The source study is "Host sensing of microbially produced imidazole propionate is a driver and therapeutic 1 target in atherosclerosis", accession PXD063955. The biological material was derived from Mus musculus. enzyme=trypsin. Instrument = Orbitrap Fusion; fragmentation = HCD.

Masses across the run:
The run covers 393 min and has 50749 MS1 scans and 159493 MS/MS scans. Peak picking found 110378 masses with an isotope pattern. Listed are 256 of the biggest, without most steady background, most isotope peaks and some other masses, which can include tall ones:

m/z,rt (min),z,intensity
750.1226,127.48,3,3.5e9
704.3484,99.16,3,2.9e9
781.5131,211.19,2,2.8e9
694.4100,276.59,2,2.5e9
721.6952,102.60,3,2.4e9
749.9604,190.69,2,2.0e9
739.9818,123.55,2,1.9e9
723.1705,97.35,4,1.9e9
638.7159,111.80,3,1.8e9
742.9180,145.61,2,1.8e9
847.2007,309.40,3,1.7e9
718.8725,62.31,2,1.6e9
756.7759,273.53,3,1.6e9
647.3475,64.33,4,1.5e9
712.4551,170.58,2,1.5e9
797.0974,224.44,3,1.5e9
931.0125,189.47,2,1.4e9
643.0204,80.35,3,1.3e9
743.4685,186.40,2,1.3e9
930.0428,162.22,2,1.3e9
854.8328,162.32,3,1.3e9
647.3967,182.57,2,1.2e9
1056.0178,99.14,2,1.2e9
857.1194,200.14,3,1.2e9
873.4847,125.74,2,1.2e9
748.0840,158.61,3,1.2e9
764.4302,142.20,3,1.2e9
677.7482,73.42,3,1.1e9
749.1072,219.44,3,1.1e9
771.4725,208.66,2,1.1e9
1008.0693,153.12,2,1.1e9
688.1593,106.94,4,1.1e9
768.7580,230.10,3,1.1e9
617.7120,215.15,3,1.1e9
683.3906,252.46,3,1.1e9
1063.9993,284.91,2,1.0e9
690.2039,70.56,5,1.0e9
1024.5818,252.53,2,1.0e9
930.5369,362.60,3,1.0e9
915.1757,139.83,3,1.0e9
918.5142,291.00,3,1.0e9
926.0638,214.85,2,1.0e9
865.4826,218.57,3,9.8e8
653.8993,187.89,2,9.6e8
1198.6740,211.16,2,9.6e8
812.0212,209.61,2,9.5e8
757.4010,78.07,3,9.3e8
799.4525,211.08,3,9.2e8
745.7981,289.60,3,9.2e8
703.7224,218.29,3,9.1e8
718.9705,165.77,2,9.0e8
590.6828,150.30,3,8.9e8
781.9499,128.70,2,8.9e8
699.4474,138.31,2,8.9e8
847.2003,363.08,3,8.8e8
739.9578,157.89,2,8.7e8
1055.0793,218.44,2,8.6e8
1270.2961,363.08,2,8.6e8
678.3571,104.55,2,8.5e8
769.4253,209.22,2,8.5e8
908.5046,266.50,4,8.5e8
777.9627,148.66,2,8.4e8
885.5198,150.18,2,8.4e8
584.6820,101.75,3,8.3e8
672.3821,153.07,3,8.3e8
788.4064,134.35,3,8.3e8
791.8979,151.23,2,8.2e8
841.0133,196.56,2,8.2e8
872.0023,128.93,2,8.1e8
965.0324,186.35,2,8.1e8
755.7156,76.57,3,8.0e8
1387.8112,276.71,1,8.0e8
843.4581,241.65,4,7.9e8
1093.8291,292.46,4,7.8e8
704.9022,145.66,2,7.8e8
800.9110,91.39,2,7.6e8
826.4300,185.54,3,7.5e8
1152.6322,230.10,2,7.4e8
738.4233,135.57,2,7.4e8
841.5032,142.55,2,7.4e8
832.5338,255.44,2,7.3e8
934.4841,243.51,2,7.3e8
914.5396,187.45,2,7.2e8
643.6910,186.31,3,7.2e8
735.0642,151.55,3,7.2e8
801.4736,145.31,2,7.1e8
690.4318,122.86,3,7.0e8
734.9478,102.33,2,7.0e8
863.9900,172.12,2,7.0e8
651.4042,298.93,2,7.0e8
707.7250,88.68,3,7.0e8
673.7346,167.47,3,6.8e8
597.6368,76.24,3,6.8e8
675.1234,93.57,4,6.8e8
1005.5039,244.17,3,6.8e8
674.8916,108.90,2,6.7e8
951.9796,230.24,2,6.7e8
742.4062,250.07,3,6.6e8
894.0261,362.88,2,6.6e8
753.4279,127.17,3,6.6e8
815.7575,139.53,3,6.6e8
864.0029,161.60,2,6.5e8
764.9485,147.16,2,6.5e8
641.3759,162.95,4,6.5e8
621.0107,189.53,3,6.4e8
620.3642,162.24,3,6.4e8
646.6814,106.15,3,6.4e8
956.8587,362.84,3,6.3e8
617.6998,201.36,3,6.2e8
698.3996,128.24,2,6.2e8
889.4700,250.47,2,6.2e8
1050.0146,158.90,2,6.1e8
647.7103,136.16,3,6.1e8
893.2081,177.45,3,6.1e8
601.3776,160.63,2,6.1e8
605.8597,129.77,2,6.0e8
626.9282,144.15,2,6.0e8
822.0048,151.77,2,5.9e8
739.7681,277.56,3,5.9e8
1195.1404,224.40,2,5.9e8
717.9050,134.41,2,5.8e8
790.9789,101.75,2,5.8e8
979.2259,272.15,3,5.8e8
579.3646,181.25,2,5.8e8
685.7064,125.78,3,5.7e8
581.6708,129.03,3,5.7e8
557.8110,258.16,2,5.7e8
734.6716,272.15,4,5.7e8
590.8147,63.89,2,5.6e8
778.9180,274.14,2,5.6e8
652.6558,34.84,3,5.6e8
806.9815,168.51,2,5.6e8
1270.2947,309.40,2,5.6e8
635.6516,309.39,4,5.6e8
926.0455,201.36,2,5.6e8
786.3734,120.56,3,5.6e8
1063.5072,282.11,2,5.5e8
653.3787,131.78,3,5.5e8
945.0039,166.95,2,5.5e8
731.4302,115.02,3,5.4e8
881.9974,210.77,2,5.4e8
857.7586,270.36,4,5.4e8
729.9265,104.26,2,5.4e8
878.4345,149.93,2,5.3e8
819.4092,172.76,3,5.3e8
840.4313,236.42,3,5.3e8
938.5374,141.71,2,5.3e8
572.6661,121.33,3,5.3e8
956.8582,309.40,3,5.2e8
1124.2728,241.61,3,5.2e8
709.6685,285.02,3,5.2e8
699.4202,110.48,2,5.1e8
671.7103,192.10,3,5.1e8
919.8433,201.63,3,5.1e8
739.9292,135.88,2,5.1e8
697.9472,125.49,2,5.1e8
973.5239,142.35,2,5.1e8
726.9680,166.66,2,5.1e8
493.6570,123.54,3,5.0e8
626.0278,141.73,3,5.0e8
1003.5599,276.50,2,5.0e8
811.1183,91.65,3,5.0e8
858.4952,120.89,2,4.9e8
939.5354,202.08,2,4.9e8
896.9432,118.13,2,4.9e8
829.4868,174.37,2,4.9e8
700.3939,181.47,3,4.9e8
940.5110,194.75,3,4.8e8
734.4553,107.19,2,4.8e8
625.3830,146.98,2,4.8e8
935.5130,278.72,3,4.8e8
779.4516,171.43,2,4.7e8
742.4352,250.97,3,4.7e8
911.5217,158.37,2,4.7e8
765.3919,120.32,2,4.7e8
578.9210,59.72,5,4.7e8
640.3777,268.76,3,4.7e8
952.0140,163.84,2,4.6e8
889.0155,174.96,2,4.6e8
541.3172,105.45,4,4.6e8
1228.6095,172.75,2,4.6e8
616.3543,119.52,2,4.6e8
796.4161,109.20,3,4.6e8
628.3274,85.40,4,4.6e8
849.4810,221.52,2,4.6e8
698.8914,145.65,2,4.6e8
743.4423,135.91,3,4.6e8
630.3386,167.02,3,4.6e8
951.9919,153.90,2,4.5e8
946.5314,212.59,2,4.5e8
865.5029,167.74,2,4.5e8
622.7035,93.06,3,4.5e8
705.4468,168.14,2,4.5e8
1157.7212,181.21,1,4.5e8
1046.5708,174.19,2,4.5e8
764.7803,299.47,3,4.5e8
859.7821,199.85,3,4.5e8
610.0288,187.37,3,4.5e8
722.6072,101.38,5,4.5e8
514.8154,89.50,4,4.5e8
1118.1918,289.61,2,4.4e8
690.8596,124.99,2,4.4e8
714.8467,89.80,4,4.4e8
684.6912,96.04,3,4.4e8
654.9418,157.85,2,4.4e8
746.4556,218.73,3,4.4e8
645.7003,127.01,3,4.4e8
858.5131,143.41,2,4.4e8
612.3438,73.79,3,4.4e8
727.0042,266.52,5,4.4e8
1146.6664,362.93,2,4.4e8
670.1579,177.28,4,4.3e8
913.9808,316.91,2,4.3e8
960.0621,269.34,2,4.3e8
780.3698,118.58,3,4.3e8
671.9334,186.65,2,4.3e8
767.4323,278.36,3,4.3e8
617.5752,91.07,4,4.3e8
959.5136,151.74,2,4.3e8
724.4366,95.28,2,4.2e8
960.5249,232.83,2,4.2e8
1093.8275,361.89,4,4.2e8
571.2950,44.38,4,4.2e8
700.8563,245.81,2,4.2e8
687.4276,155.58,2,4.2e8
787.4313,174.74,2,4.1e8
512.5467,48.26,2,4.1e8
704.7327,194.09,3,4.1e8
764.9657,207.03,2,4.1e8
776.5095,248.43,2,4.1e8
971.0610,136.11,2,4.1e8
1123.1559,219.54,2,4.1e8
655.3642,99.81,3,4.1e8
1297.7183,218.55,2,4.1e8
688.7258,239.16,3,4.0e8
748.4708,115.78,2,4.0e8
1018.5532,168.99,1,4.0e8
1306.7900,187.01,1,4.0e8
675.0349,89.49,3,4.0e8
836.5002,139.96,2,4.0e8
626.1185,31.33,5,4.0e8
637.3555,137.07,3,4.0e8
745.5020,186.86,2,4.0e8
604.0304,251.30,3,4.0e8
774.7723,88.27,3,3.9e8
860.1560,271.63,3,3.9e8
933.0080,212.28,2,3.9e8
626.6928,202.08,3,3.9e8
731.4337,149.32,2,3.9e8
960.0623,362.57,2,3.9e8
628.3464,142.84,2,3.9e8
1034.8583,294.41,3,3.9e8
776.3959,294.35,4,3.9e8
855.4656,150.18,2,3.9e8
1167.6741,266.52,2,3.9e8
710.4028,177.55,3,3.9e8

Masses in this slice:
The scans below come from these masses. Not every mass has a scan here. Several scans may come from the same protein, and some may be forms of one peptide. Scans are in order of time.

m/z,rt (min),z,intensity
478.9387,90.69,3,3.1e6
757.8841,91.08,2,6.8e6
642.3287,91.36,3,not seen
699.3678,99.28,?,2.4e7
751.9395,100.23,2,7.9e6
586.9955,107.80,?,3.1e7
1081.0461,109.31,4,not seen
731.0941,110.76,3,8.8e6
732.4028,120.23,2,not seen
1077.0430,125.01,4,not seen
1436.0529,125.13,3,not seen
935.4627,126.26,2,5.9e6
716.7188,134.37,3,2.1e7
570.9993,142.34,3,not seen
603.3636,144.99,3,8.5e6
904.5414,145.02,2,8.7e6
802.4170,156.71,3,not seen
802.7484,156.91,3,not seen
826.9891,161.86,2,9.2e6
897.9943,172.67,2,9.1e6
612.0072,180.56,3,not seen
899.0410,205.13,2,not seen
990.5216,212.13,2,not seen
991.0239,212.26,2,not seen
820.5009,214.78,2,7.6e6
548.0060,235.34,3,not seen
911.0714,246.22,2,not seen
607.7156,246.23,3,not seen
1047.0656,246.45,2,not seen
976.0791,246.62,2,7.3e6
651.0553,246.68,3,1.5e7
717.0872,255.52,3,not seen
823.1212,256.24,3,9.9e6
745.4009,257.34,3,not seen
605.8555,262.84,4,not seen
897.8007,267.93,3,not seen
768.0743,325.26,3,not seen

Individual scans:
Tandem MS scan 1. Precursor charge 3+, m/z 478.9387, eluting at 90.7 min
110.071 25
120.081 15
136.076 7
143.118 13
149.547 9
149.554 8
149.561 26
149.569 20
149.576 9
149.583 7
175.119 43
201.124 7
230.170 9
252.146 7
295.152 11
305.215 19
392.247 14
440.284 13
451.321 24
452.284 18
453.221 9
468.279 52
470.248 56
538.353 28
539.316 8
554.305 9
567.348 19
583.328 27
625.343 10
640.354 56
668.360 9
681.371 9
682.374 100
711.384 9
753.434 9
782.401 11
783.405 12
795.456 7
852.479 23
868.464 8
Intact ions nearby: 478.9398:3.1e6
Fragment ions: 175.119 y1, 470.248 y4, 583.328 y5, 640.354 y6, 753.434 y7, 868.464 y8, 468.279 b1, 567.348 b2, 682.374 b3, 795.456 b4, 852.479 b5, 295.152 y2-NH3, 453.221 y4-NH3, 440.284 a1, 110.071 imm H, 136.076 imm Y, 305.215 whole tag
Proposed sequence: [TMTpro]-YVDLGLGTHR
Probability correct: 99%
From: E3 ubiquitin-protein ligase RNF213 (Rnf213, E9Q555)

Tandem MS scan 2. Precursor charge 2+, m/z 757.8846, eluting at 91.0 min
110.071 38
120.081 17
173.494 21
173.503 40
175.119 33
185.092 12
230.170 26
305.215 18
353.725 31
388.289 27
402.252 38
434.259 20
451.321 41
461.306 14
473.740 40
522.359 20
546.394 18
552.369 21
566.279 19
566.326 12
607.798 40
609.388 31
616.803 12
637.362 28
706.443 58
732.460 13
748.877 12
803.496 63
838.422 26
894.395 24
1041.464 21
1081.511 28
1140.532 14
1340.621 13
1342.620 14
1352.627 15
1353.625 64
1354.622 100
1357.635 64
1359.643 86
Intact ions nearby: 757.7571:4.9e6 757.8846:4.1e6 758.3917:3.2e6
Fragment ions: 175.119 y1, 838.422 y7, 1081.511 y9, 434.259 b1, 894.395 b5, 1041.464 b6, 1140.532 b7, 748.877 p-H2O^2, 120.081 imm F, 305.215 whole tag
Proposed sequence: [TMTpro]-ENEC[Carbamidomethyl]GFVSLR
Probability correct: 99%
From: E3 ubiquitin-protein ligase RNF213 (Rnf213, E9Q555)

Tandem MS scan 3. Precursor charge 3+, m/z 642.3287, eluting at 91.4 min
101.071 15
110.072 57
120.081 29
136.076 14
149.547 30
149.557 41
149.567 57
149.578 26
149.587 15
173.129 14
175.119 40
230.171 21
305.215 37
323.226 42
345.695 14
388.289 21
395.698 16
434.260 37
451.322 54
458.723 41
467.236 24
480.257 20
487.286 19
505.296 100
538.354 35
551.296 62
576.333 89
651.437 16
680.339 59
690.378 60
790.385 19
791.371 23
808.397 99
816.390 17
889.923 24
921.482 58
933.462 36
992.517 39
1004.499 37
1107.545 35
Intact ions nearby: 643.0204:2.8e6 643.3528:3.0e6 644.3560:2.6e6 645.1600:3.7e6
Fragment ions: 175.119 y1, 480.257 y4, 551.296 y5, 680.339 y6, 808.397 y7, 921.482 y8, 992.517 y9, 1107.545 y10, 434.260 b1, 505.296 b2, 576.333 b3, 690.378 b4, 933.462 b6, 1004.499 b7, 790.385 y7-H2O, 791.371 y7-NH3, 395.698 y7-H2O^2, 487.286 b2-H2O, 101.071 imm Q, 120.081 imm F, 305.215 whole tag
Proposed sequence: [TMTpro]-EAANQDALQEAGTFR
Probability correct: 99%
From: E3 ubiquitin-protein ligase RNF213 (Rnf213, E9Q555)

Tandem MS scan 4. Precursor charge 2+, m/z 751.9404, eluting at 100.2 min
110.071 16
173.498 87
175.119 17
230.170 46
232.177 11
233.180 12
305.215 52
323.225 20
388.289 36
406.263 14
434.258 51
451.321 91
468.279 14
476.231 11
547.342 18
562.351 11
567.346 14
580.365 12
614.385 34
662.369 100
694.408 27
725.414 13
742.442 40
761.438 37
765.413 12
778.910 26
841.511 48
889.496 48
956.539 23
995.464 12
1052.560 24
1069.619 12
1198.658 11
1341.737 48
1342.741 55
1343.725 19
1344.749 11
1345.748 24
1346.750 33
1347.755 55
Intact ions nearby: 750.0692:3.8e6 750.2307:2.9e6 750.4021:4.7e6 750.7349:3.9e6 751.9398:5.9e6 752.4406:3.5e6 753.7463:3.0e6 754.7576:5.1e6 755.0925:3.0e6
Fragment ions: 451.321 y1, 614.385 y2, 742.442 y3, 841.511 y4, 956.539 y5, 1069.619 y6, 434.258 b1, 547.342 b2, 662.369 b3, 761.438 b4, 889.496 b5, 1052.560 b6, 725.414 y3-NH3, 406.263 a1, 305.215 whole tag
Proposed sequence: [TMTpro]-EIDVQYK[TMTpro]
Probability correct: 99%
From: E3 ubiquitin-protein ligase RNF213 (Rnf213, E9Q555)

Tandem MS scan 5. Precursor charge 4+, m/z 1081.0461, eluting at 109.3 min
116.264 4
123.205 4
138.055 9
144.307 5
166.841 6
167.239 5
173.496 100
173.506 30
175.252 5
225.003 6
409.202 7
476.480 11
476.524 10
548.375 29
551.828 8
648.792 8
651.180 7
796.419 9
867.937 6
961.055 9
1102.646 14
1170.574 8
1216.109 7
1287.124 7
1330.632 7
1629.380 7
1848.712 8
Fragment ions: 548.375 y2, 1102.646 y7, 551.828 y7^2, 1287.124 b16^2, 1330.632 b17^2
Proposed sequence: [TMTpro]-SEM[Oxidation]ENQEQIEESK[TMTpro]EQESSSGGSLAPTVQEPK[TMTpro]
Probability correct: 60%
From: Protein disulfide-isomerase TMX3 (Tmx3, Q8BXZ1), if the peptide is right

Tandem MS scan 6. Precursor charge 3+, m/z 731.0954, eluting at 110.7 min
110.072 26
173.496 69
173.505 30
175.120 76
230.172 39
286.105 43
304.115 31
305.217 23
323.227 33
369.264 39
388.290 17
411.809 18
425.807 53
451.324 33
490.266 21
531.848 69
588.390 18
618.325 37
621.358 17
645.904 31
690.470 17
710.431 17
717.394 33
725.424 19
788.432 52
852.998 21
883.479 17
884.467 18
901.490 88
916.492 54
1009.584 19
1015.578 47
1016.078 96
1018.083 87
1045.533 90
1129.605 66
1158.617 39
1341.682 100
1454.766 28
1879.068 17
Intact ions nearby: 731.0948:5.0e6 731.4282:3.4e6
Fragment ions: 175.120 y1, 901.490 y8, 1129.605 y10, 1341.682 y12, 1454.766 y13, 369.264 b1^2, 425.807 b2^2, 531.848 b4^2, 588.390 b5^2, 645.904 b6^2, 852.998 b10^2, 883.479 y8-H2O, 884.467 y8-NH3, 725.424 p-NH3^3, 305.217 whole tag
Proposed sequence: [TMTpro]-K[TMTpro]LPDLDQTQGALQR
Probability correct: 99%
From: WD repeat-containing protein 74 (Wdr74, Q8VCG3)

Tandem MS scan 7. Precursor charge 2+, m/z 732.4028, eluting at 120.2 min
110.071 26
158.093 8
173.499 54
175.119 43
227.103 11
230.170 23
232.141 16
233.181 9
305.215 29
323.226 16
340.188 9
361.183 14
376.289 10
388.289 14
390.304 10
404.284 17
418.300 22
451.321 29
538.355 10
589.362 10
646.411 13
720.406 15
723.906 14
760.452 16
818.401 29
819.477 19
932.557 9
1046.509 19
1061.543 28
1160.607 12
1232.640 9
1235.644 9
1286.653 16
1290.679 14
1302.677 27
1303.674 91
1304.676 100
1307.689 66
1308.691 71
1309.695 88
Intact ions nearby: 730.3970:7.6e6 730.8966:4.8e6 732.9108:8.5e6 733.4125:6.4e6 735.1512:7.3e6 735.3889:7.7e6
Fragment ions: 175.119 y1, 232.141 y2, 361.183 y3, 818.401 y7, 1046.509 y9, 418.300 b1, 646.411 b3, 760.452 b4, 158.093 y1-NH3, 390.304 a1, 305.215 whole tag
Proposed sequence: [TMTpro]-IIDNITEEGR
Probability correct: 99%
From: E3 ubiquitin-protein ligase RNF213 (Rnf213, E9Q555)
Likely also present: [TMTpro]-VGQMVISGVDR, 2+, precursor 732.91. Ions: 589.362 b3, 720.406 b4, 819.477 b5, 932.557 b6, 1061.543 y10

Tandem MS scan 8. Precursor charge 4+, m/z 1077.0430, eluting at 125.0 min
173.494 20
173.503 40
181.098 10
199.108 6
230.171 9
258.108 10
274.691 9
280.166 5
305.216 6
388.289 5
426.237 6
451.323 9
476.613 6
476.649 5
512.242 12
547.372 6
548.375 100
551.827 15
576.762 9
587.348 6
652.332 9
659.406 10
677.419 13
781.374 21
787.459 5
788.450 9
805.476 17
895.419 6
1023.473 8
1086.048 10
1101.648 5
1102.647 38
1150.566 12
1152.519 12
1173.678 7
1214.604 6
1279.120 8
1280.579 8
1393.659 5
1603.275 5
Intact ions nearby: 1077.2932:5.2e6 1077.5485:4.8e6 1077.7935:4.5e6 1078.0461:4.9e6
Fragment ions: 451.323 y1, 548.375 y2, 274.691 y2^2, 677.419 y3, 805.476 y4, 1102.647 y7, 551.827 y7^2, 1173.678 y8, 587.348 y8^2, 652.332 b3, 781.374 b4, 895.419 b5, 1023.473 b6, 1152.519 b7, 1280.579 b8, 1393.659 b9, 1086.048 b13^2, 1150.566 b14^2, 1214.604 b15^2, 1279.120 b16^2, 659.406 y3-H2O, 787.459 y4-H2O, 788.450 y4-NH3, 181.098 internal-PT-H2O, 199.108 internal-PT, 258.108 internal-QE, 426.237 internal-PTVQ, 305.216 whole tag
Proposed sequence: [TMTpro]-SEMENQEQIEESK[TMTpro]EQESSSGGSLAPTVQEPK[TMTpro]
Probability correct: 99%
From: Protein disulfide-isomerase TMX3 (Tmx3, Q8BXZ1)

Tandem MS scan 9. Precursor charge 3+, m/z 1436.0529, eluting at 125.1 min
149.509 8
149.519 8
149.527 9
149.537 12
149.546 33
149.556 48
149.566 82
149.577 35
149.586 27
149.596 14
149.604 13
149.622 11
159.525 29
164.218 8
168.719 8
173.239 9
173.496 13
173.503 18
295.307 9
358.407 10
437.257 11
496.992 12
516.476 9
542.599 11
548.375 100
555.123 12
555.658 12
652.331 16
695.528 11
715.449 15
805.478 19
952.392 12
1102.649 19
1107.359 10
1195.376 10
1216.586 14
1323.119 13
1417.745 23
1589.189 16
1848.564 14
Fragment ions: 548.375 y2, 805.478 y4, 1102.649 y7, 652.331 b3, 1323.119 b17^2
Proposed sequence: [TMTpro]-SEMEN[Deamidated]QEQIEESK[TMTpro]EQESSSGGSLAPTVQEPK[TMTpro]
Probability correct: 20%
Other possibilities: [TMTpro]-SEMENQEQIEESK[TMTpro]EQESSSGGSLAPTVQEPK[TMTpro] picked at isotope +1 (20%); [TMTpro]-SEMENQEQIEESK[TMTpro]EQ[Deamidated]ESSSGGSLAPTVQEPK[TMTpro] (10%); [TMTpro]-SEMENQEQ[Deamidated]IEESK[TMTpro]EQESSSGGSLAPTVQEPK[TMTpro] (5%)
Either deamidation, or the instrument picked a heavier isotope.
From: Protein disulfide-isomerase TMX3 (Tmx3, Q8BXZ1), if the peptide is right

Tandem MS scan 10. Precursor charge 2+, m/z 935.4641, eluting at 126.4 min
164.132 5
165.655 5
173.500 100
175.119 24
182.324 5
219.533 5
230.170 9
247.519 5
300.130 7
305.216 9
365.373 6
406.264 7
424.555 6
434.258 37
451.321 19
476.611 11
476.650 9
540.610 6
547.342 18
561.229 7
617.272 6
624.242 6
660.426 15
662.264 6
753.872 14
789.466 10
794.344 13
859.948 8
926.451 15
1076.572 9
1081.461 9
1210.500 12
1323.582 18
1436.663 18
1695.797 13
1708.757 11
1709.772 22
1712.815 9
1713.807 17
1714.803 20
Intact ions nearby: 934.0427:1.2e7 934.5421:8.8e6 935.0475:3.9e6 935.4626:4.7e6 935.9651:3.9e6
Fragment ions: 175.119 y1, 624.242 y5, 794.344 y7, 1081.461 y10, 1210.500 y11, 1323.582 y12, 1436.663 y13, 434.258 b1, 547.342 b2, 660.426 b3, 789.466 b4, 1076.572 b7, 1695.797 b13, 406.264 a1, 926.451 p-H2O^2, 305.216 whole tag
Proposed sequence: [TMTpro]-ELIESAEGIC[Carbamidomethyl]SSDR
Probability correct: 99%
From: E3 ubiquitin-protein ligase RNF213 (Rnf213, E9Q555)

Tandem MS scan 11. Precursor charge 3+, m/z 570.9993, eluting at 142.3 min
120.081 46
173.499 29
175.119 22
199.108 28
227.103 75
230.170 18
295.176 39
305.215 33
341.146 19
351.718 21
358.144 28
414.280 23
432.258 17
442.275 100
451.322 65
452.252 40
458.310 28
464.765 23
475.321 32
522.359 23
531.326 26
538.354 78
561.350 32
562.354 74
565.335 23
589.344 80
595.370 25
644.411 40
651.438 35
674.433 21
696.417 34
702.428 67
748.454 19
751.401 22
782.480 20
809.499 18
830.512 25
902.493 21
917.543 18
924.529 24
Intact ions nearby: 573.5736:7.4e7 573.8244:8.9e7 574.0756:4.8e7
Fragment ions: 175.119 y1, 458.310 y4, 595.370 y5, 696.417 y6, 809.499 y7, 924.529 y8, 475.321 b2, 562.354 b3, 902.493 b6, 305.215 whole tag
Proposed sequence: [TMTpro]-GLSPQDITHAVLR
Probability correct: 99%
From: E3 ubiquitin-protein ligase RNF213 (Rnf213, E9Q555)

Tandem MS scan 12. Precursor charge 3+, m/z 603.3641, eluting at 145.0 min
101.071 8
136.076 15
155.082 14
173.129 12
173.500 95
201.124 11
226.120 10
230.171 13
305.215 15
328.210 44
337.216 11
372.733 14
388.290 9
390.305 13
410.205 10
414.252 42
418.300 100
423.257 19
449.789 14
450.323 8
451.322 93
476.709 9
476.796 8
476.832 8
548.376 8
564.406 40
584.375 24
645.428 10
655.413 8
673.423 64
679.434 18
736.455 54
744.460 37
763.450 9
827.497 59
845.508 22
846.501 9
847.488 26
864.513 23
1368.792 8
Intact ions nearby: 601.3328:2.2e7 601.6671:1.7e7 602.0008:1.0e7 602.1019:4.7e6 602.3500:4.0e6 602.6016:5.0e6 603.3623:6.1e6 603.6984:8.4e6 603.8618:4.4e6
Fragment ions: 451.322 y1, 564.406 y2, 679.434 y3, 736.455 y4, 864.513 y5, 418.300 b1, 673.423 b4, 744.460 b5, 845.508 b6, 846.501 y5-H2O, 847.488 y5-NH3, 584.375 b3-H2O, 655.413 b4-H2O, 827.497 b6-H2O, 390.305 a1, 645.428 a4, 173.129 internal-TV-CO, 201.124 internal-TV, 101.071 imm Q, 305.215 whole tag
Proposed sequence: [TMTpro]-LPSAATVQGDLK[TMTpro]
Probability correct: 99%
From: E3 ubiquitin-protein ligase RNF213 (Rnf213, E9Q555)

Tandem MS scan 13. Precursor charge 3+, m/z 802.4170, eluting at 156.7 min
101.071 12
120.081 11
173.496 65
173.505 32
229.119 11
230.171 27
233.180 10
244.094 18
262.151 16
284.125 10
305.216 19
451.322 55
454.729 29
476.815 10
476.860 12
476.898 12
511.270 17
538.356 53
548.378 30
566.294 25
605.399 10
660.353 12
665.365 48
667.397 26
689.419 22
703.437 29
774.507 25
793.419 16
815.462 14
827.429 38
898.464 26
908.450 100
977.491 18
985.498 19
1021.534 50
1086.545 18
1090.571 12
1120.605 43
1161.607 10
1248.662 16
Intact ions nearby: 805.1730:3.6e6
Fragment ions: 451.322 y1, 538.356 y2, 667.397 y3, 827.429 y4, 898.464 y5, 985.498 y6, 1086.545 y7, 566.294 b2, 665.365 b3, 793.419 b4, 908.450 b5, 1021.534 b6, 1120.605 b7, 1248.662 b8, 229.119 internal-DL, 244.094 internal-QD, 101.071 imm Q, 305.216 whole tag
Proposed sequence: [TMTpro]-C[Carbamidomethyl]TVQDLVQATSAC[Carbamidomethyl]ESK[TMTpro]
Probability correct: 99%
From: E3 ubiquitin-protein ligase RNF213 (Rnf213, E9Q555)

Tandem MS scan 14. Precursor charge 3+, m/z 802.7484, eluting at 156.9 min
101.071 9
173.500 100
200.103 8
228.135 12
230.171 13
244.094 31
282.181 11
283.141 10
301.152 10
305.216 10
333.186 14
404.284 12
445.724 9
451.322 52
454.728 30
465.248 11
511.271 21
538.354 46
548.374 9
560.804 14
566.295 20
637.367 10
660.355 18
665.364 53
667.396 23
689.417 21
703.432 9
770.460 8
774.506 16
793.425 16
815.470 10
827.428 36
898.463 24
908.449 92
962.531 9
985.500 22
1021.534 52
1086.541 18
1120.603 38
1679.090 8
Fragment ions: 451.322 y1, 538.354 y2, 667.396 y3, 827.428 y4, 898.463 y5, 985.500 y6, 1086.541 y7, 465.248 b1, 566.295 b2, 665.364 b3, 793.425 b4, 908.449 b5, 1021.534 b6, 1120.603 b7, 637.367 a3, 200.103 internal-QA, 228.135 internal-VQ, 244.094 internal-QD, 283.141 internal-QAT-H2O, 301.152 internal-QAT, 101.071 imm Q, 305.216 whole tag
Proposed sequence: [TMTpro]-C[Carbamidomethyl]TVQDLVQATSAC[Carbamidomethyl]ESK[TMTpro] picked at isotope +1
Probability correct: 99%
From: E3 ubiquitin-protein ligase RNF213 (Rnf213, E9Q555)

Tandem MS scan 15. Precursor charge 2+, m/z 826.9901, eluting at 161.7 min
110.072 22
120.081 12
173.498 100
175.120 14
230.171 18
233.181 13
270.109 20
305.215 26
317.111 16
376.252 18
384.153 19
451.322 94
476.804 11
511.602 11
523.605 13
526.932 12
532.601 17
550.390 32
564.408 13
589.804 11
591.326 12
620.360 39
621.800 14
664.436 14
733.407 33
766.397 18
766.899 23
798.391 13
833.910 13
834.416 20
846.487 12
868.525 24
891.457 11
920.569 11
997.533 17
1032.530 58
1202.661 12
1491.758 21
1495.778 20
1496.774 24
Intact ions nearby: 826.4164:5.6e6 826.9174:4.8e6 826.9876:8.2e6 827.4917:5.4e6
Fragment ions: 451.322 y1, 564.408 y2, 920.569 y5, 376.252 b1, 733.407 b4, 846.487 b5, 1202.661 b8, 305.215 whole tag
Proposed sequence: [TMTpro]-ALEDINELK[TMTpro]
Probability correct: 99%
From: E3 ubiquitin-protein ligase RNF213 (Rnf213, E9Q555)

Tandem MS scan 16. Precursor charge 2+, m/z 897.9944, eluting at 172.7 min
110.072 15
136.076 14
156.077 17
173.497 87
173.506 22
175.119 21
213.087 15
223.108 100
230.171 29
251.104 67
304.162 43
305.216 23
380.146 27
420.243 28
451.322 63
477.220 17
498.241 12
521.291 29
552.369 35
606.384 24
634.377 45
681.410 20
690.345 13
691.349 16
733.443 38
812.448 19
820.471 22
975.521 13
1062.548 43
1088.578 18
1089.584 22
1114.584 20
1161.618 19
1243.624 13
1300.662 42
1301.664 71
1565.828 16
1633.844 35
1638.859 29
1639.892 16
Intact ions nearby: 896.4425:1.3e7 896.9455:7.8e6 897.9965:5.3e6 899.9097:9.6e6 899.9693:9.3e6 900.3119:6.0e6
Fragment ions: 451.322 y1, 552.369 y2, 681.410 y3, 812.448 y4, 975.521 y5, 1062.548 y6, 1161.618 y7, 420.243 b1, 521.291 b2, 634.377 b3, 733.443 b4, 820.471 b5, 1114.584 b7, 1243.624 b8, 606.384 a3, 136.076 imm Y, 305.216 whole tag
Proposed sequence: [TMTpro]-DTLVSYMETK[TMTpro]
Probability correct: 99%
From: E3 ubiquitin-protein ligase RNF213 (Rnf213, E9Q555)

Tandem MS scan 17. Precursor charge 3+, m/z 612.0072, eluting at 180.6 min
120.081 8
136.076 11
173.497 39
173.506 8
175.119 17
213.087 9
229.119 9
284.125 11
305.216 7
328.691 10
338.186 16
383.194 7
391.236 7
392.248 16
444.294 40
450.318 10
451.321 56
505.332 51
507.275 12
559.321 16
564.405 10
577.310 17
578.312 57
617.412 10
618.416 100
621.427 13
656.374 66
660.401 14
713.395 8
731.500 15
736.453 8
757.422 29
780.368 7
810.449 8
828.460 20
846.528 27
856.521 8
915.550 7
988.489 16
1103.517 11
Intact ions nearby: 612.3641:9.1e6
Fragment ions: 175.119 y1, 444.294 y4, 559.321 y5, 656.374 y6, 328.691 y6^2, 757.422 y7, 828.460 y8, 988.489 y9, 1103.517 y10, 392.248 b1, 505.332 b2, 618.416 b3, 731.500 b4, 846.528 b5, 810.449 y8-H2O, 213.087 internal-PD, 229.119 internal-LD, 284.125 internal-PDA, 383.194 internal-PDAV, 305.216 whole tag
Proposed sequence: [TMTpro]-SILLDC[Carbamidomethyl]ATPDAVVR
Probability correct: 99%
From: E3 ubiquitin-protein ligase RNF213 (Rnf213, E9Q555)

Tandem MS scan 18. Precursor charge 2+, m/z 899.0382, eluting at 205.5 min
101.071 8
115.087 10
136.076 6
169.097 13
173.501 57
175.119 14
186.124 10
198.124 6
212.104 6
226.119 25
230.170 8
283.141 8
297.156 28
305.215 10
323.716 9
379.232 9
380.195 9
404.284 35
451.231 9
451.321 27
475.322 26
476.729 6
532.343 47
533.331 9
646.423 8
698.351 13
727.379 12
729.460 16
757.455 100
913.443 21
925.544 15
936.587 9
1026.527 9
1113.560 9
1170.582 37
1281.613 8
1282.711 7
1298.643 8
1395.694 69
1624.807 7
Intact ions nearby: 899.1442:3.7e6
Fragment ions: 451.321 y1, 936.587 y5, 533.331 b2, 757.455 b4-NH3, 101.071 imm Q, 305.215 whole tag
Proposed sequence: [TMTpro]-LDQISPQFIK[TMTpro]
Probability correct: 90%
From: E3 ubiquitin-protein ligase RNF213 (Rnf213, E9Q555)

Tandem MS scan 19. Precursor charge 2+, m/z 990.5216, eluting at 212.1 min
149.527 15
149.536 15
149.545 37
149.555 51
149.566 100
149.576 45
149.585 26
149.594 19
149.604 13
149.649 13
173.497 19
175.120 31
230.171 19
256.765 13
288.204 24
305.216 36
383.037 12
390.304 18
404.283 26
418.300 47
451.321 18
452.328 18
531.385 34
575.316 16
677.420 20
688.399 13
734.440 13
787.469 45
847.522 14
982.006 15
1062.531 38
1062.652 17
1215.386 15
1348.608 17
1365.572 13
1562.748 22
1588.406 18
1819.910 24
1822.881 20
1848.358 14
Fragment ions: 175.120 y1, 288.204 y2, 575.316 y5, 688.399 y6, 787.469 y7, 1062.531 y9, 1348.608 y12, 1562.748 y14, 418.300 b1, 531.385 b2, 390.304 a1, 982.006 p-NH3^2, 305.216 whole tag
Proposed sequence: [TMTpro]-LLTGNDC[Carbamidomethyl]DVLASELR
Probability correct: 99%
From: E3 ubiquitin-protein ligase RNF213 (Rnf213, E9Q555)

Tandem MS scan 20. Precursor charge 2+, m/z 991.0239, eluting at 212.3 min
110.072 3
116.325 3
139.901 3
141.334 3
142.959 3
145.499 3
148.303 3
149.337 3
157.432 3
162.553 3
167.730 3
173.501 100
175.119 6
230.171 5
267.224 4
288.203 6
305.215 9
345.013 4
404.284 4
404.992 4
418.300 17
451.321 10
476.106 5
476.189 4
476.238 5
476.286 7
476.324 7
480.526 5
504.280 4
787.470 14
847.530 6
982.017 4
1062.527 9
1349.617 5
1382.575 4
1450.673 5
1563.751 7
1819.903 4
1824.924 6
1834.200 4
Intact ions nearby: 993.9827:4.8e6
Relative to scan 19, this peptide measures about 1.00 Da heavier. Shared peaks include scan 19's b1, y1, y2, y7 and y9. Moved by the same mass: scan 19's y12 to 1349.617, y14 to 1563.751.
Fragment ions: 175.119 y1, 288.203 y2, 504.280 y4, 787.470 y7, 1062.527 y9, 1349.617 y12, 1563.751 y14, 418.300 b1, 982.017 p-H2O^2, 305.215 whole tag
Proposed sequence: [TMTpro]-LLTGN[Deamidated]DC[Carbamidomethyl]DVLASELR
Probability correct: 55%
Other possibilities: [TMTpro]-LLTGNDC[Carbamidomethyl]DVLASELR picked at isotope +1 (35%)
Either deamidation, or the instrument picked a heavier isotope.
From: E3 ubiquitin-protein ligase RNF213 (Rnf213, E9Q555)

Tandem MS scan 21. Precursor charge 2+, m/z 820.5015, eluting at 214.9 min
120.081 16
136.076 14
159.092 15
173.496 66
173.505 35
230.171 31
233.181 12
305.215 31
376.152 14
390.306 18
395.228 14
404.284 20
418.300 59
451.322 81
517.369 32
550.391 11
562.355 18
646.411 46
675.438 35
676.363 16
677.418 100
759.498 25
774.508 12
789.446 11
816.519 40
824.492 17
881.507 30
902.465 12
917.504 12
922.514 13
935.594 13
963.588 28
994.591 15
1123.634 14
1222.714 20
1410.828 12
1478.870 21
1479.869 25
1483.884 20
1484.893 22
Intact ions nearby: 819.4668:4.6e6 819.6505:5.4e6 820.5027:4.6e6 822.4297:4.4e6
Fragment ions: 451.322 y1, 677.418 y3, 824.492 y4, 881.507 y5, 994.591 y6, 1123.634 y7, 1222.714 y8, 418.300 b1, 517.369 b2, 646.411 b3, 759.498 b4, 816.519 b5, 963.588 b6, 562.355 y2-H2O, 390.306 a1, 935.594 a6, 120.081 imm F, 305.215 whole tag
Proposed sequence: [TMTpro]-LVEIGFPEK[TMTpro]
Probability correct: 99%
From: E3 ubiquitin-protein ligase RNF213 (Rnf213, E9Q555)

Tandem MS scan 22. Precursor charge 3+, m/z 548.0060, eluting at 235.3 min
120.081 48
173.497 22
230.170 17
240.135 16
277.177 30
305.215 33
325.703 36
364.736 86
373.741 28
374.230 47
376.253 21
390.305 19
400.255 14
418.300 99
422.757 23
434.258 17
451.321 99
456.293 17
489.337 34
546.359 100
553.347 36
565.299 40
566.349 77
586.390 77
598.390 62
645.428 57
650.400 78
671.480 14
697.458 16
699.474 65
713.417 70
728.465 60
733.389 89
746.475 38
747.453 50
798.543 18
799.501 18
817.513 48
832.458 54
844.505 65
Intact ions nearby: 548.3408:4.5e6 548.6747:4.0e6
Fragment ions: 451.321 y1, 598.390 y2, 697.458 y3, 434.258 b1, 565.299 b2, 733.389 b4, 832.458 b5, 120.081 imm F, 305.215 whole tag
Proposed sequence: [TMTpro]-EMPAVLVFK[TMTpro]
Probability correct: 90%
From: Protein disulfide-isomerase TMX3 (Tmx3, Q8BXZ1)
Likely also present: [TMTpro]-LPALVPPPPPALR, 3+, precursor 548.02. Ions: 456.293 y4, 553.347 y5, 586.390 b3, 650.400 y6, 699.474 b4, 747.453 y7, 798.543 b5, 844.505 y8

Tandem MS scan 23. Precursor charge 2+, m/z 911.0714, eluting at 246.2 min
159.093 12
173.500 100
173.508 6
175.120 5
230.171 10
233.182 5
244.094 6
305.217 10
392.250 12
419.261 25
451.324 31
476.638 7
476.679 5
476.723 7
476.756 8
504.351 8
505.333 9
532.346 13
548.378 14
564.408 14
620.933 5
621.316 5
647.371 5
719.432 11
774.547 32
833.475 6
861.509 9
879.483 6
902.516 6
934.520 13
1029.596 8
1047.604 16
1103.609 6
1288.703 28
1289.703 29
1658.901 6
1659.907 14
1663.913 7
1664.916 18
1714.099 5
Fragment ions: 451.324 y1, 564.408 y2, 774.547 y4, 392.250 b1, 505.333 b2, 719.432 b4, 833.475 b5, 934.520 b6, 1047.604 b7, 1029.596 b7-H2O, 305.217 whole tag
Proposed sequence: [TMTpro]-SLVDNTLPLLK[TMTpro]
Probability correct: 99%
From: E3 ubiquitin-protein ligase RNF213 (Rnf213, E9Q555)

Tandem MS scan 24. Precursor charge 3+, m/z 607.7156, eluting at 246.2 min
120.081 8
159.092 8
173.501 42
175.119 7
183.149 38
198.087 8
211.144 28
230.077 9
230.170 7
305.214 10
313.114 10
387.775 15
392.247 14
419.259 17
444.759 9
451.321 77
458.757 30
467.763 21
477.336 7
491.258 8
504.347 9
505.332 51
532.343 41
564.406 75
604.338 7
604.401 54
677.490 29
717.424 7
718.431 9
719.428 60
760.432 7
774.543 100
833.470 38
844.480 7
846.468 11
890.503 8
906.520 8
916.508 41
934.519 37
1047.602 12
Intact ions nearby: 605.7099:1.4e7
Same neutral mass as scan 23, at another charge and at about the same time. Recurring here: that scan's b2, b4, b5, b6, b7, y1, y2 and y4.
Fragment ions: 451.321 y1, 564.406 y2, 677.490 y3, 774.543 y4, 387.775 y4^2, 392.247 b1, 505.332 b2, 604.401 b3, 719.428 b4, 833.470 b5, 934.519 b6, 1047.602 b7, 916.508 b6-H2O, 477.336 a2, 906.520 a6, 183.149 internal-LP-CO, 211.144 internal-LP, 230.077 internal-DN, 305.214 whole tag
Proposed sequence: [TMTpro]-SLVDNTLPLLK[TMTpro]
Probability correct: 99%
From: E3 ubiquitin-protein ligase RNF213 (Rnf213, E9Q555)
Likely also present: [TMTpro]-NIPMTLELLQSTR, 3+, precursor 607.35. Ions: 175.119 y1, 491.258 y4, 532.343 b2, 604.338 y5, 717.424 y6, 760.432 b4, 846.468 y7

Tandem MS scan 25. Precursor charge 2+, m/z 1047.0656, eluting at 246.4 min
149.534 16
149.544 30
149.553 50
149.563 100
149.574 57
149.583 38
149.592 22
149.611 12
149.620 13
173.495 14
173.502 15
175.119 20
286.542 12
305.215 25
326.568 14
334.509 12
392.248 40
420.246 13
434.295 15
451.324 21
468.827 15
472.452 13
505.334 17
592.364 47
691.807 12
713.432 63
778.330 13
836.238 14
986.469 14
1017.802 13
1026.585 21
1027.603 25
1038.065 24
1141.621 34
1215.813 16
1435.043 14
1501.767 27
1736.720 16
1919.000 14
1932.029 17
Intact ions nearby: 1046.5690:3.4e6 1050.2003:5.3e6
Fragment ions: 175.119 y1, 713.432 y6, 1026.585 y9, 1141.621 y10, 392.248 b1, 505.334 b2, 592.364 b3, 1038.065 p-NH3^2, 305.215 whole tag
Proposed sequence: [TMTpro]-SLSPFDDVVDQTPVIR picked at isotope +1
Probability correct: 90%
From: E3 ubiquitin-protein ligase RNF213 (Rnf213, E9Q555)

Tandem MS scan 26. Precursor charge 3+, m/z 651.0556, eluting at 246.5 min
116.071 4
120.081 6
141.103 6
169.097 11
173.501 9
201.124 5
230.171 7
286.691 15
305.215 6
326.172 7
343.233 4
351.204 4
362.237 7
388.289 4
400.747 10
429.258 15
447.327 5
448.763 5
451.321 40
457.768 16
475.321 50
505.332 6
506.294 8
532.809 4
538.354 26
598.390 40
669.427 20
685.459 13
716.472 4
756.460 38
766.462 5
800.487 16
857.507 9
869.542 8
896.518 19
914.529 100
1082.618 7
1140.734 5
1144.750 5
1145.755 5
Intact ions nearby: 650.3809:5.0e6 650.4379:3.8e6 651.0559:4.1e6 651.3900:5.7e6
Fragment ions: 451.321 y1, 598.390 y2, 669.427 y3, 756.460 y4, 869.542 y5, 362.237 b1, 475.321 b2, 685.459 b4, 800.487 b5, 857.507 b6, 914.529 b7, 1082.618 b9, 896.518 b7-H2O, 447.327 a2, 141.103 internal-PA-CO, 169.097 internal-PA, 201.124 internal-LS, 326.172 internal-PLD, 120.081 imm F, 305.215 whole tag
Proposed sequence: [TMTpro]-GLPLDGGPALSAFK[TMTpro]
Probability correct: 99%
From: E3 ubiquitin-protein ligase RNF213 (Rnf213, E9Q555)

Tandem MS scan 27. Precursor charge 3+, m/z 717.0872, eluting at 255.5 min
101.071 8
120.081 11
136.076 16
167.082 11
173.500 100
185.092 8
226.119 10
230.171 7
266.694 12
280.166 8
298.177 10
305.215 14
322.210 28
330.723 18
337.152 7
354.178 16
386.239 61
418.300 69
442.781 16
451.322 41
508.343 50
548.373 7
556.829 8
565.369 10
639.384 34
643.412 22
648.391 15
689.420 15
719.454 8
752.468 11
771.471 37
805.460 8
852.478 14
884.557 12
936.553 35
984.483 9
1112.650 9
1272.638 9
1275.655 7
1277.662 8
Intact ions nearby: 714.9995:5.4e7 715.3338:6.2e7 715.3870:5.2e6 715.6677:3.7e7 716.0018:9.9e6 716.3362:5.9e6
Fragment ions: 451.322 y1, 508.343 y2, 639.384 y3, 752.468 y4, 936.553 y6, 418.300 b1, 643.412 b3, 771.471 b4, 884.557 b5, 280.166 internal-PSL-H2O, 298.177 internal-PSL, 354.178 internal-PQQ, 101.071 imm Q, 305.215 whole tag
Proposed sequence: [TMTpro]-LPQQLLSEPSLMGK[TMTpro]
Probability correct: 99%
From: E3 ubiquitin-protein ligase RNF213 (Rnf213, E9Q555)

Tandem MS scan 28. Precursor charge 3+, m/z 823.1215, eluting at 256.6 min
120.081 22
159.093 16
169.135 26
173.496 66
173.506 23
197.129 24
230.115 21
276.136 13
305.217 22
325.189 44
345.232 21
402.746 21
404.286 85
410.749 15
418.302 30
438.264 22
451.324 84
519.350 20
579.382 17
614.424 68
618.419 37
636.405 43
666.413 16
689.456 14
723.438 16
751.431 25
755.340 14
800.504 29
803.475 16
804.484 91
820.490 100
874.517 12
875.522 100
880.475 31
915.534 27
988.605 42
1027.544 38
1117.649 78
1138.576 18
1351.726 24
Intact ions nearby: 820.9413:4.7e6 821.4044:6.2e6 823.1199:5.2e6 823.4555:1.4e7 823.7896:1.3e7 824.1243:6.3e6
Fragment ions: 451.324 y1, 579.382 y2, 666.413 y3, 723.438 y4, 820.490 y5, 410.749 y5^2, 404.286 b1, 614.424 b3, 800.504 b4, 915.534 b5, 755.340 internal-PIWDQD, 120.081 imm F, 159.093 imm W, 305.217 whole tag
Proposed sequence: [TMTpro]-VPIWDQDTQFLPGSQK[TMTpro]
Probability correct: 99%
From: WD repeat-containing protein 74 (Wdr74, Q8VCG3)
Likely also present: [TMTpro]-LTVADALEPVQFEDGQK[TMTpro], 3+, precursor 823.46. Ions: 519.350 b2, 618.419 b3, 636.405 y3, 689.456 b4, 751.431 y4, 804.484 b5, 875.522 b6, 880.475 y5, 988.605 b7, 1027.544 y6, 1117.649 b8, 1351.726 y9

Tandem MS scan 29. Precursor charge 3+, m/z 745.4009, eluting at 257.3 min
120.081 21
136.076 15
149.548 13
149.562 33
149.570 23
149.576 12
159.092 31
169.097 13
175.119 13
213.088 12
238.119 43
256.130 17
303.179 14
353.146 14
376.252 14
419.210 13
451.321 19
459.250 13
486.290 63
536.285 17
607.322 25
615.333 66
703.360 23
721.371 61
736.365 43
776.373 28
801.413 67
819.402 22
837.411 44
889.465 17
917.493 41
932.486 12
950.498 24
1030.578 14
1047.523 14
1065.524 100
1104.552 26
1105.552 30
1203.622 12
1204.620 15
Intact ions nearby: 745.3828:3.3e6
Fragment ions: 175.119 y1, 303.179 y2, 776.373 y6, 889.465 y7, 1047.523 y9, 1104.552 y10, 1203.622 y11, 721.371 b4, 917.493 b6, 1030.578 b7, 703.360 b4-H2O, 1105.552 y10+i, 1204.620 y11+i
Proposed sequence: [TMTpro]-GEETPVIVGSALC[Carbamidomethyl]ALEQR picked at isotope +1
Probability correct: 90%
From: Elongation factor Tu, mitochondrial (Tufm, Q8BFR5)

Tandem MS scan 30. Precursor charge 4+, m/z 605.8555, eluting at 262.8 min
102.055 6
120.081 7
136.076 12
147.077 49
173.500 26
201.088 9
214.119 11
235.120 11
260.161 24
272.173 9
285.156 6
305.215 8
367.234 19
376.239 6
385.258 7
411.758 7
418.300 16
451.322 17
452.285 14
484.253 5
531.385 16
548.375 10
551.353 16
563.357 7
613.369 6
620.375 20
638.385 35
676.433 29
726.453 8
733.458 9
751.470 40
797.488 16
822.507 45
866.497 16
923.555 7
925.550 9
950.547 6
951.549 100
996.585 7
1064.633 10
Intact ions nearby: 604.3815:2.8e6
Fragment ions: 451.322 y1, 676.433 y3, 418.300 b1, 531.385 b2, 751.470 b4, 866.497 b5, 733.458 b4-H2O, 120.081 imm F, 136.076 imm Y, 305.215 whole tag
Proposed sequence: [TMTpro]-IIYGDPATFLPHLPQK[TMTpro] picked at isotope +2
Probability correct: 80%
From: E3 ubiquitin-protein ligase RNF213 (Rnf213, E9Q555), if the peptide is right

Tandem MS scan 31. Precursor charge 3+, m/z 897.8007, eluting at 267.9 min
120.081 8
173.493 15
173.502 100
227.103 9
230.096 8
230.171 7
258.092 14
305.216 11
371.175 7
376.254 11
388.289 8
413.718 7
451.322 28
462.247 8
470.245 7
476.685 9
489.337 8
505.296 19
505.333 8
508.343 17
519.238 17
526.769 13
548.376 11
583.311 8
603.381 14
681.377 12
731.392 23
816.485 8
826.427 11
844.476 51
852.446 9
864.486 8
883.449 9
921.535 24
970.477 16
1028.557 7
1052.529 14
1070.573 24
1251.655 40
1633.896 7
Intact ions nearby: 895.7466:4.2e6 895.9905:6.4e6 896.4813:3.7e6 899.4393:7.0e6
Fragment ions: 519.238 y4, 826.427 y7, 413.718 y7^2, 883.449 y8, 970.477 y9, 1251.655 y12, 376.254 b1, 505.296 b2, 731.392 b4, 844.476 b5, 1070.573 b7, 816.485 a5, 371.175 internal-PC[Carbamidomethyl]L, 305.216 whole tag
Proposed sequence: [TMTpro]-AEPELPEPC[Carbamidomethyl]LPALSGPPLPSC[Carbamidomethyl]R
Probability correct: 90%
From: Tastin (Troap, B7ZNG4)

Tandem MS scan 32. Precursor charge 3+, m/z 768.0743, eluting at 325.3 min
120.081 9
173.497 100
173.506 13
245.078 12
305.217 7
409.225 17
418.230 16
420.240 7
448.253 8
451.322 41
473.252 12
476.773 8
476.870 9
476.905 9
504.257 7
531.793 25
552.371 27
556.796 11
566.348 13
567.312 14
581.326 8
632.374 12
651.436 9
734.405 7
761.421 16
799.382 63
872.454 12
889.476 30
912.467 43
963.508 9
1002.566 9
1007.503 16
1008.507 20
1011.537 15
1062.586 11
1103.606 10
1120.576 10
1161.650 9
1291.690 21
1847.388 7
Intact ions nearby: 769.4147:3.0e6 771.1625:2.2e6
Fragment ions: 448.253 y4, 632.374 y6, 761.421 y7, 889.476 y8, 1002.566 y9, 1103.606 y10, 1291.690 y12, 799.382 b4, 912.467 b5, 1011.537 b6, 872.454 y8-NH3, 305.217 whole tag
Proposed sequence: [TMTpro]-SYEDLVTSTLQEALATTR
Probability correct: 99%
From: E3 ubiquitin-protein ligase RNF213 (Rnf213, E9Q555)

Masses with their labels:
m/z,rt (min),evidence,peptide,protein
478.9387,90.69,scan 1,[TMTpro]-YVDLGLGTHR,Rnf213
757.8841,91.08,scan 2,[TMTpro]-ENEC[Carbamidomethyl]GFVSLR,Rnf213
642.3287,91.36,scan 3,[TMTpro]-EAANQDALQEAGTFR,Rnf213
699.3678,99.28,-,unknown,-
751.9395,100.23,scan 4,[TMTpro]-EIDVQYK[TMTpro],Rnf213
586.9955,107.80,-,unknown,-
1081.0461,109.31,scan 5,[TMTpro]-SEM[Oxidation]ENQEQIEESK[TMTpro]EQESSSGGSLAPTVQEPK[TMTpro] (uncertain),"Tmx3, if the peptide is right"
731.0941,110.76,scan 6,[TMTpro]-K[TMTpro]LPDLDQTQGALQR,Wdr74
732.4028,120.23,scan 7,[TMTpro]-IIDNITEEGR,Rnf213
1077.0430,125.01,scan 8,[TMTpro]-SEMENQEQIEESK[TMTpro]EQESSSGGSLAPTVQEPK[TMTpro],Tmx3
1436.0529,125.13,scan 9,[TMTpro]-SEMEN[Deamidated]QEQIEESK[TMTpro]EQESSSGGSLAPTVQEPK[TMTpro] (only a guess),"Tmx3, if the peptide is right"
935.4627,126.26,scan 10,[TMTpro]-ELIESAEGIC[Carbamidomethyl]SSDR,Rnf213
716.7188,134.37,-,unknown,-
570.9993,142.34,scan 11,[TMTpro]-GLSPQDITHAVLR,Rnf213
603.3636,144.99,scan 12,[TMTpro]-LPSAATVQGDLK[TMTpro],Rnf213
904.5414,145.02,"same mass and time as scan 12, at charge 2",[TMTpro]-LPSAATVQGDLK[TMTpro],Rnf213
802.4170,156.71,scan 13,[TMTpro]-C[Carbamidomethyl]TVQDLVQATSAC[Carbamidomethyl]ESK[TMTpro],Rnf213
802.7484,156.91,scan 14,[TMTpro]-C[Carbamidomethyl]TVQDLVQATSAC[Carbamidomethyl]ESK[TMTpro] picked at isotope +1,Rnf213
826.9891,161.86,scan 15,[TMTpro]-ALEDINELK[TMTpro],Rnf213
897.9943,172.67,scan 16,[TMTpro]-DTLVSYMETK[TMTpro],Rnf213
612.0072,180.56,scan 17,[TMTpro]-SILLDC[Carbamidomethyl]ATPDAVVR,Rnf213
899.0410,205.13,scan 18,[TMTpro]-LDQISPQFIK[TMTpro],Rnf213
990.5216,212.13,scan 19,[TMTpro]-LLTGNDC[Carbamidomethyl]DVLASELR,Rnf213
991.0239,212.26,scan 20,[TMTpro]-LLTGN[Deamidated]DC[Carbamidomethyl]DVLASELR (uncertain),Rnf213
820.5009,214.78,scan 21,[TMTpro]-LVEIGFPEK[TMTpro],Rnf213
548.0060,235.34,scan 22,[TMTpro]-EMPAVLVFK[TMTpro],Tmx3
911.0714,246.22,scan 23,[TMTpro]-SLVDNTLPLLK[TMTpro],Rnf213
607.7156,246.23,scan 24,[TMTpro]-SLVDNTLPLLK[TMTpro],Rnf213
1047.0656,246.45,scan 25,[TMTpro]-SLSPFDDVVDQTPVIR picked at isotope +1,Rnf213
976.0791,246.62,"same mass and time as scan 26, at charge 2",[TMTpro]-GLPLDGGPALSAFK[TMTpro],Rnf213
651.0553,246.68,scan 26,[TMTpro]-GLPLDGGPALSAFK[TMTpro],Rnf213
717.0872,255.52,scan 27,[TMTpro]-LPQQLLSEPSLMGK[TMTpro],Rnf213
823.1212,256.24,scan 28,[TMTpro]-VPIWDQDTQFLPGSQK[TMTpro],Wdr74
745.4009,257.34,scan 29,[TMTpro]-GEETPVIVGSALC[Carbamidomethyl]ALEQR picked at isotope +1,Tufm
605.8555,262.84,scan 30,[TMTpro]-IIYGDPATFLPHLPQK[TMTpro] picked at isotope +2 (uncertain),"Rnf213, if the peptide is right"
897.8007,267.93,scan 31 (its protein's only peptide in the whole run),[TMTpro]-AEPELPEPC[Carbamidomethyl]LPALSGPPLPSC[Carbamidomethyl]R,Troap (rests on one peptide)
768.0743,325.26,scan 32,[TMTpro]-SYEDLVTSTLQEALATTR,Rnf213

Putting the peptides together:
- Scans 1, 2, 3, 4, 7, 10, 11, 12, 13, 14, 15, 16, 17, 18, 19, 20, 21, 23, 24, 25, 26, 27 and 32: 20 peptides of E3 ubiquitin-protein ligase RNF213 (Rnf213, E9Q555). These scans cover residues 25-36, 203-216, 865-882, 915-923, 1047-1056, 1356-1365, 1397-1405, 1698-1713, 1726-1739, 2591-2600, 2870-2883, 2934-2946, 3087-3096, 3215-3228, 3283-3297, 3553-3567, 4066-4081, 4367-4377, 5043-5049 and 5101-5110 of its 5148 residues. Scan 30 may belong here too.
- Scans 6 and 28: 2 peptides of WD repeat-containing protein 74 (Wdr74, Q8VCG3). These scans cover residues 182-197 and 359-372 of its 384 residues.
- Scans 8 and 22: 2 peptides of Protein disulfide-isomerase TMX3 (Tmx3, Q8BXZ1). These scans cover residues 199-207 and 418-448 of its 456 residues. Scans 5 and 9 may belong here too.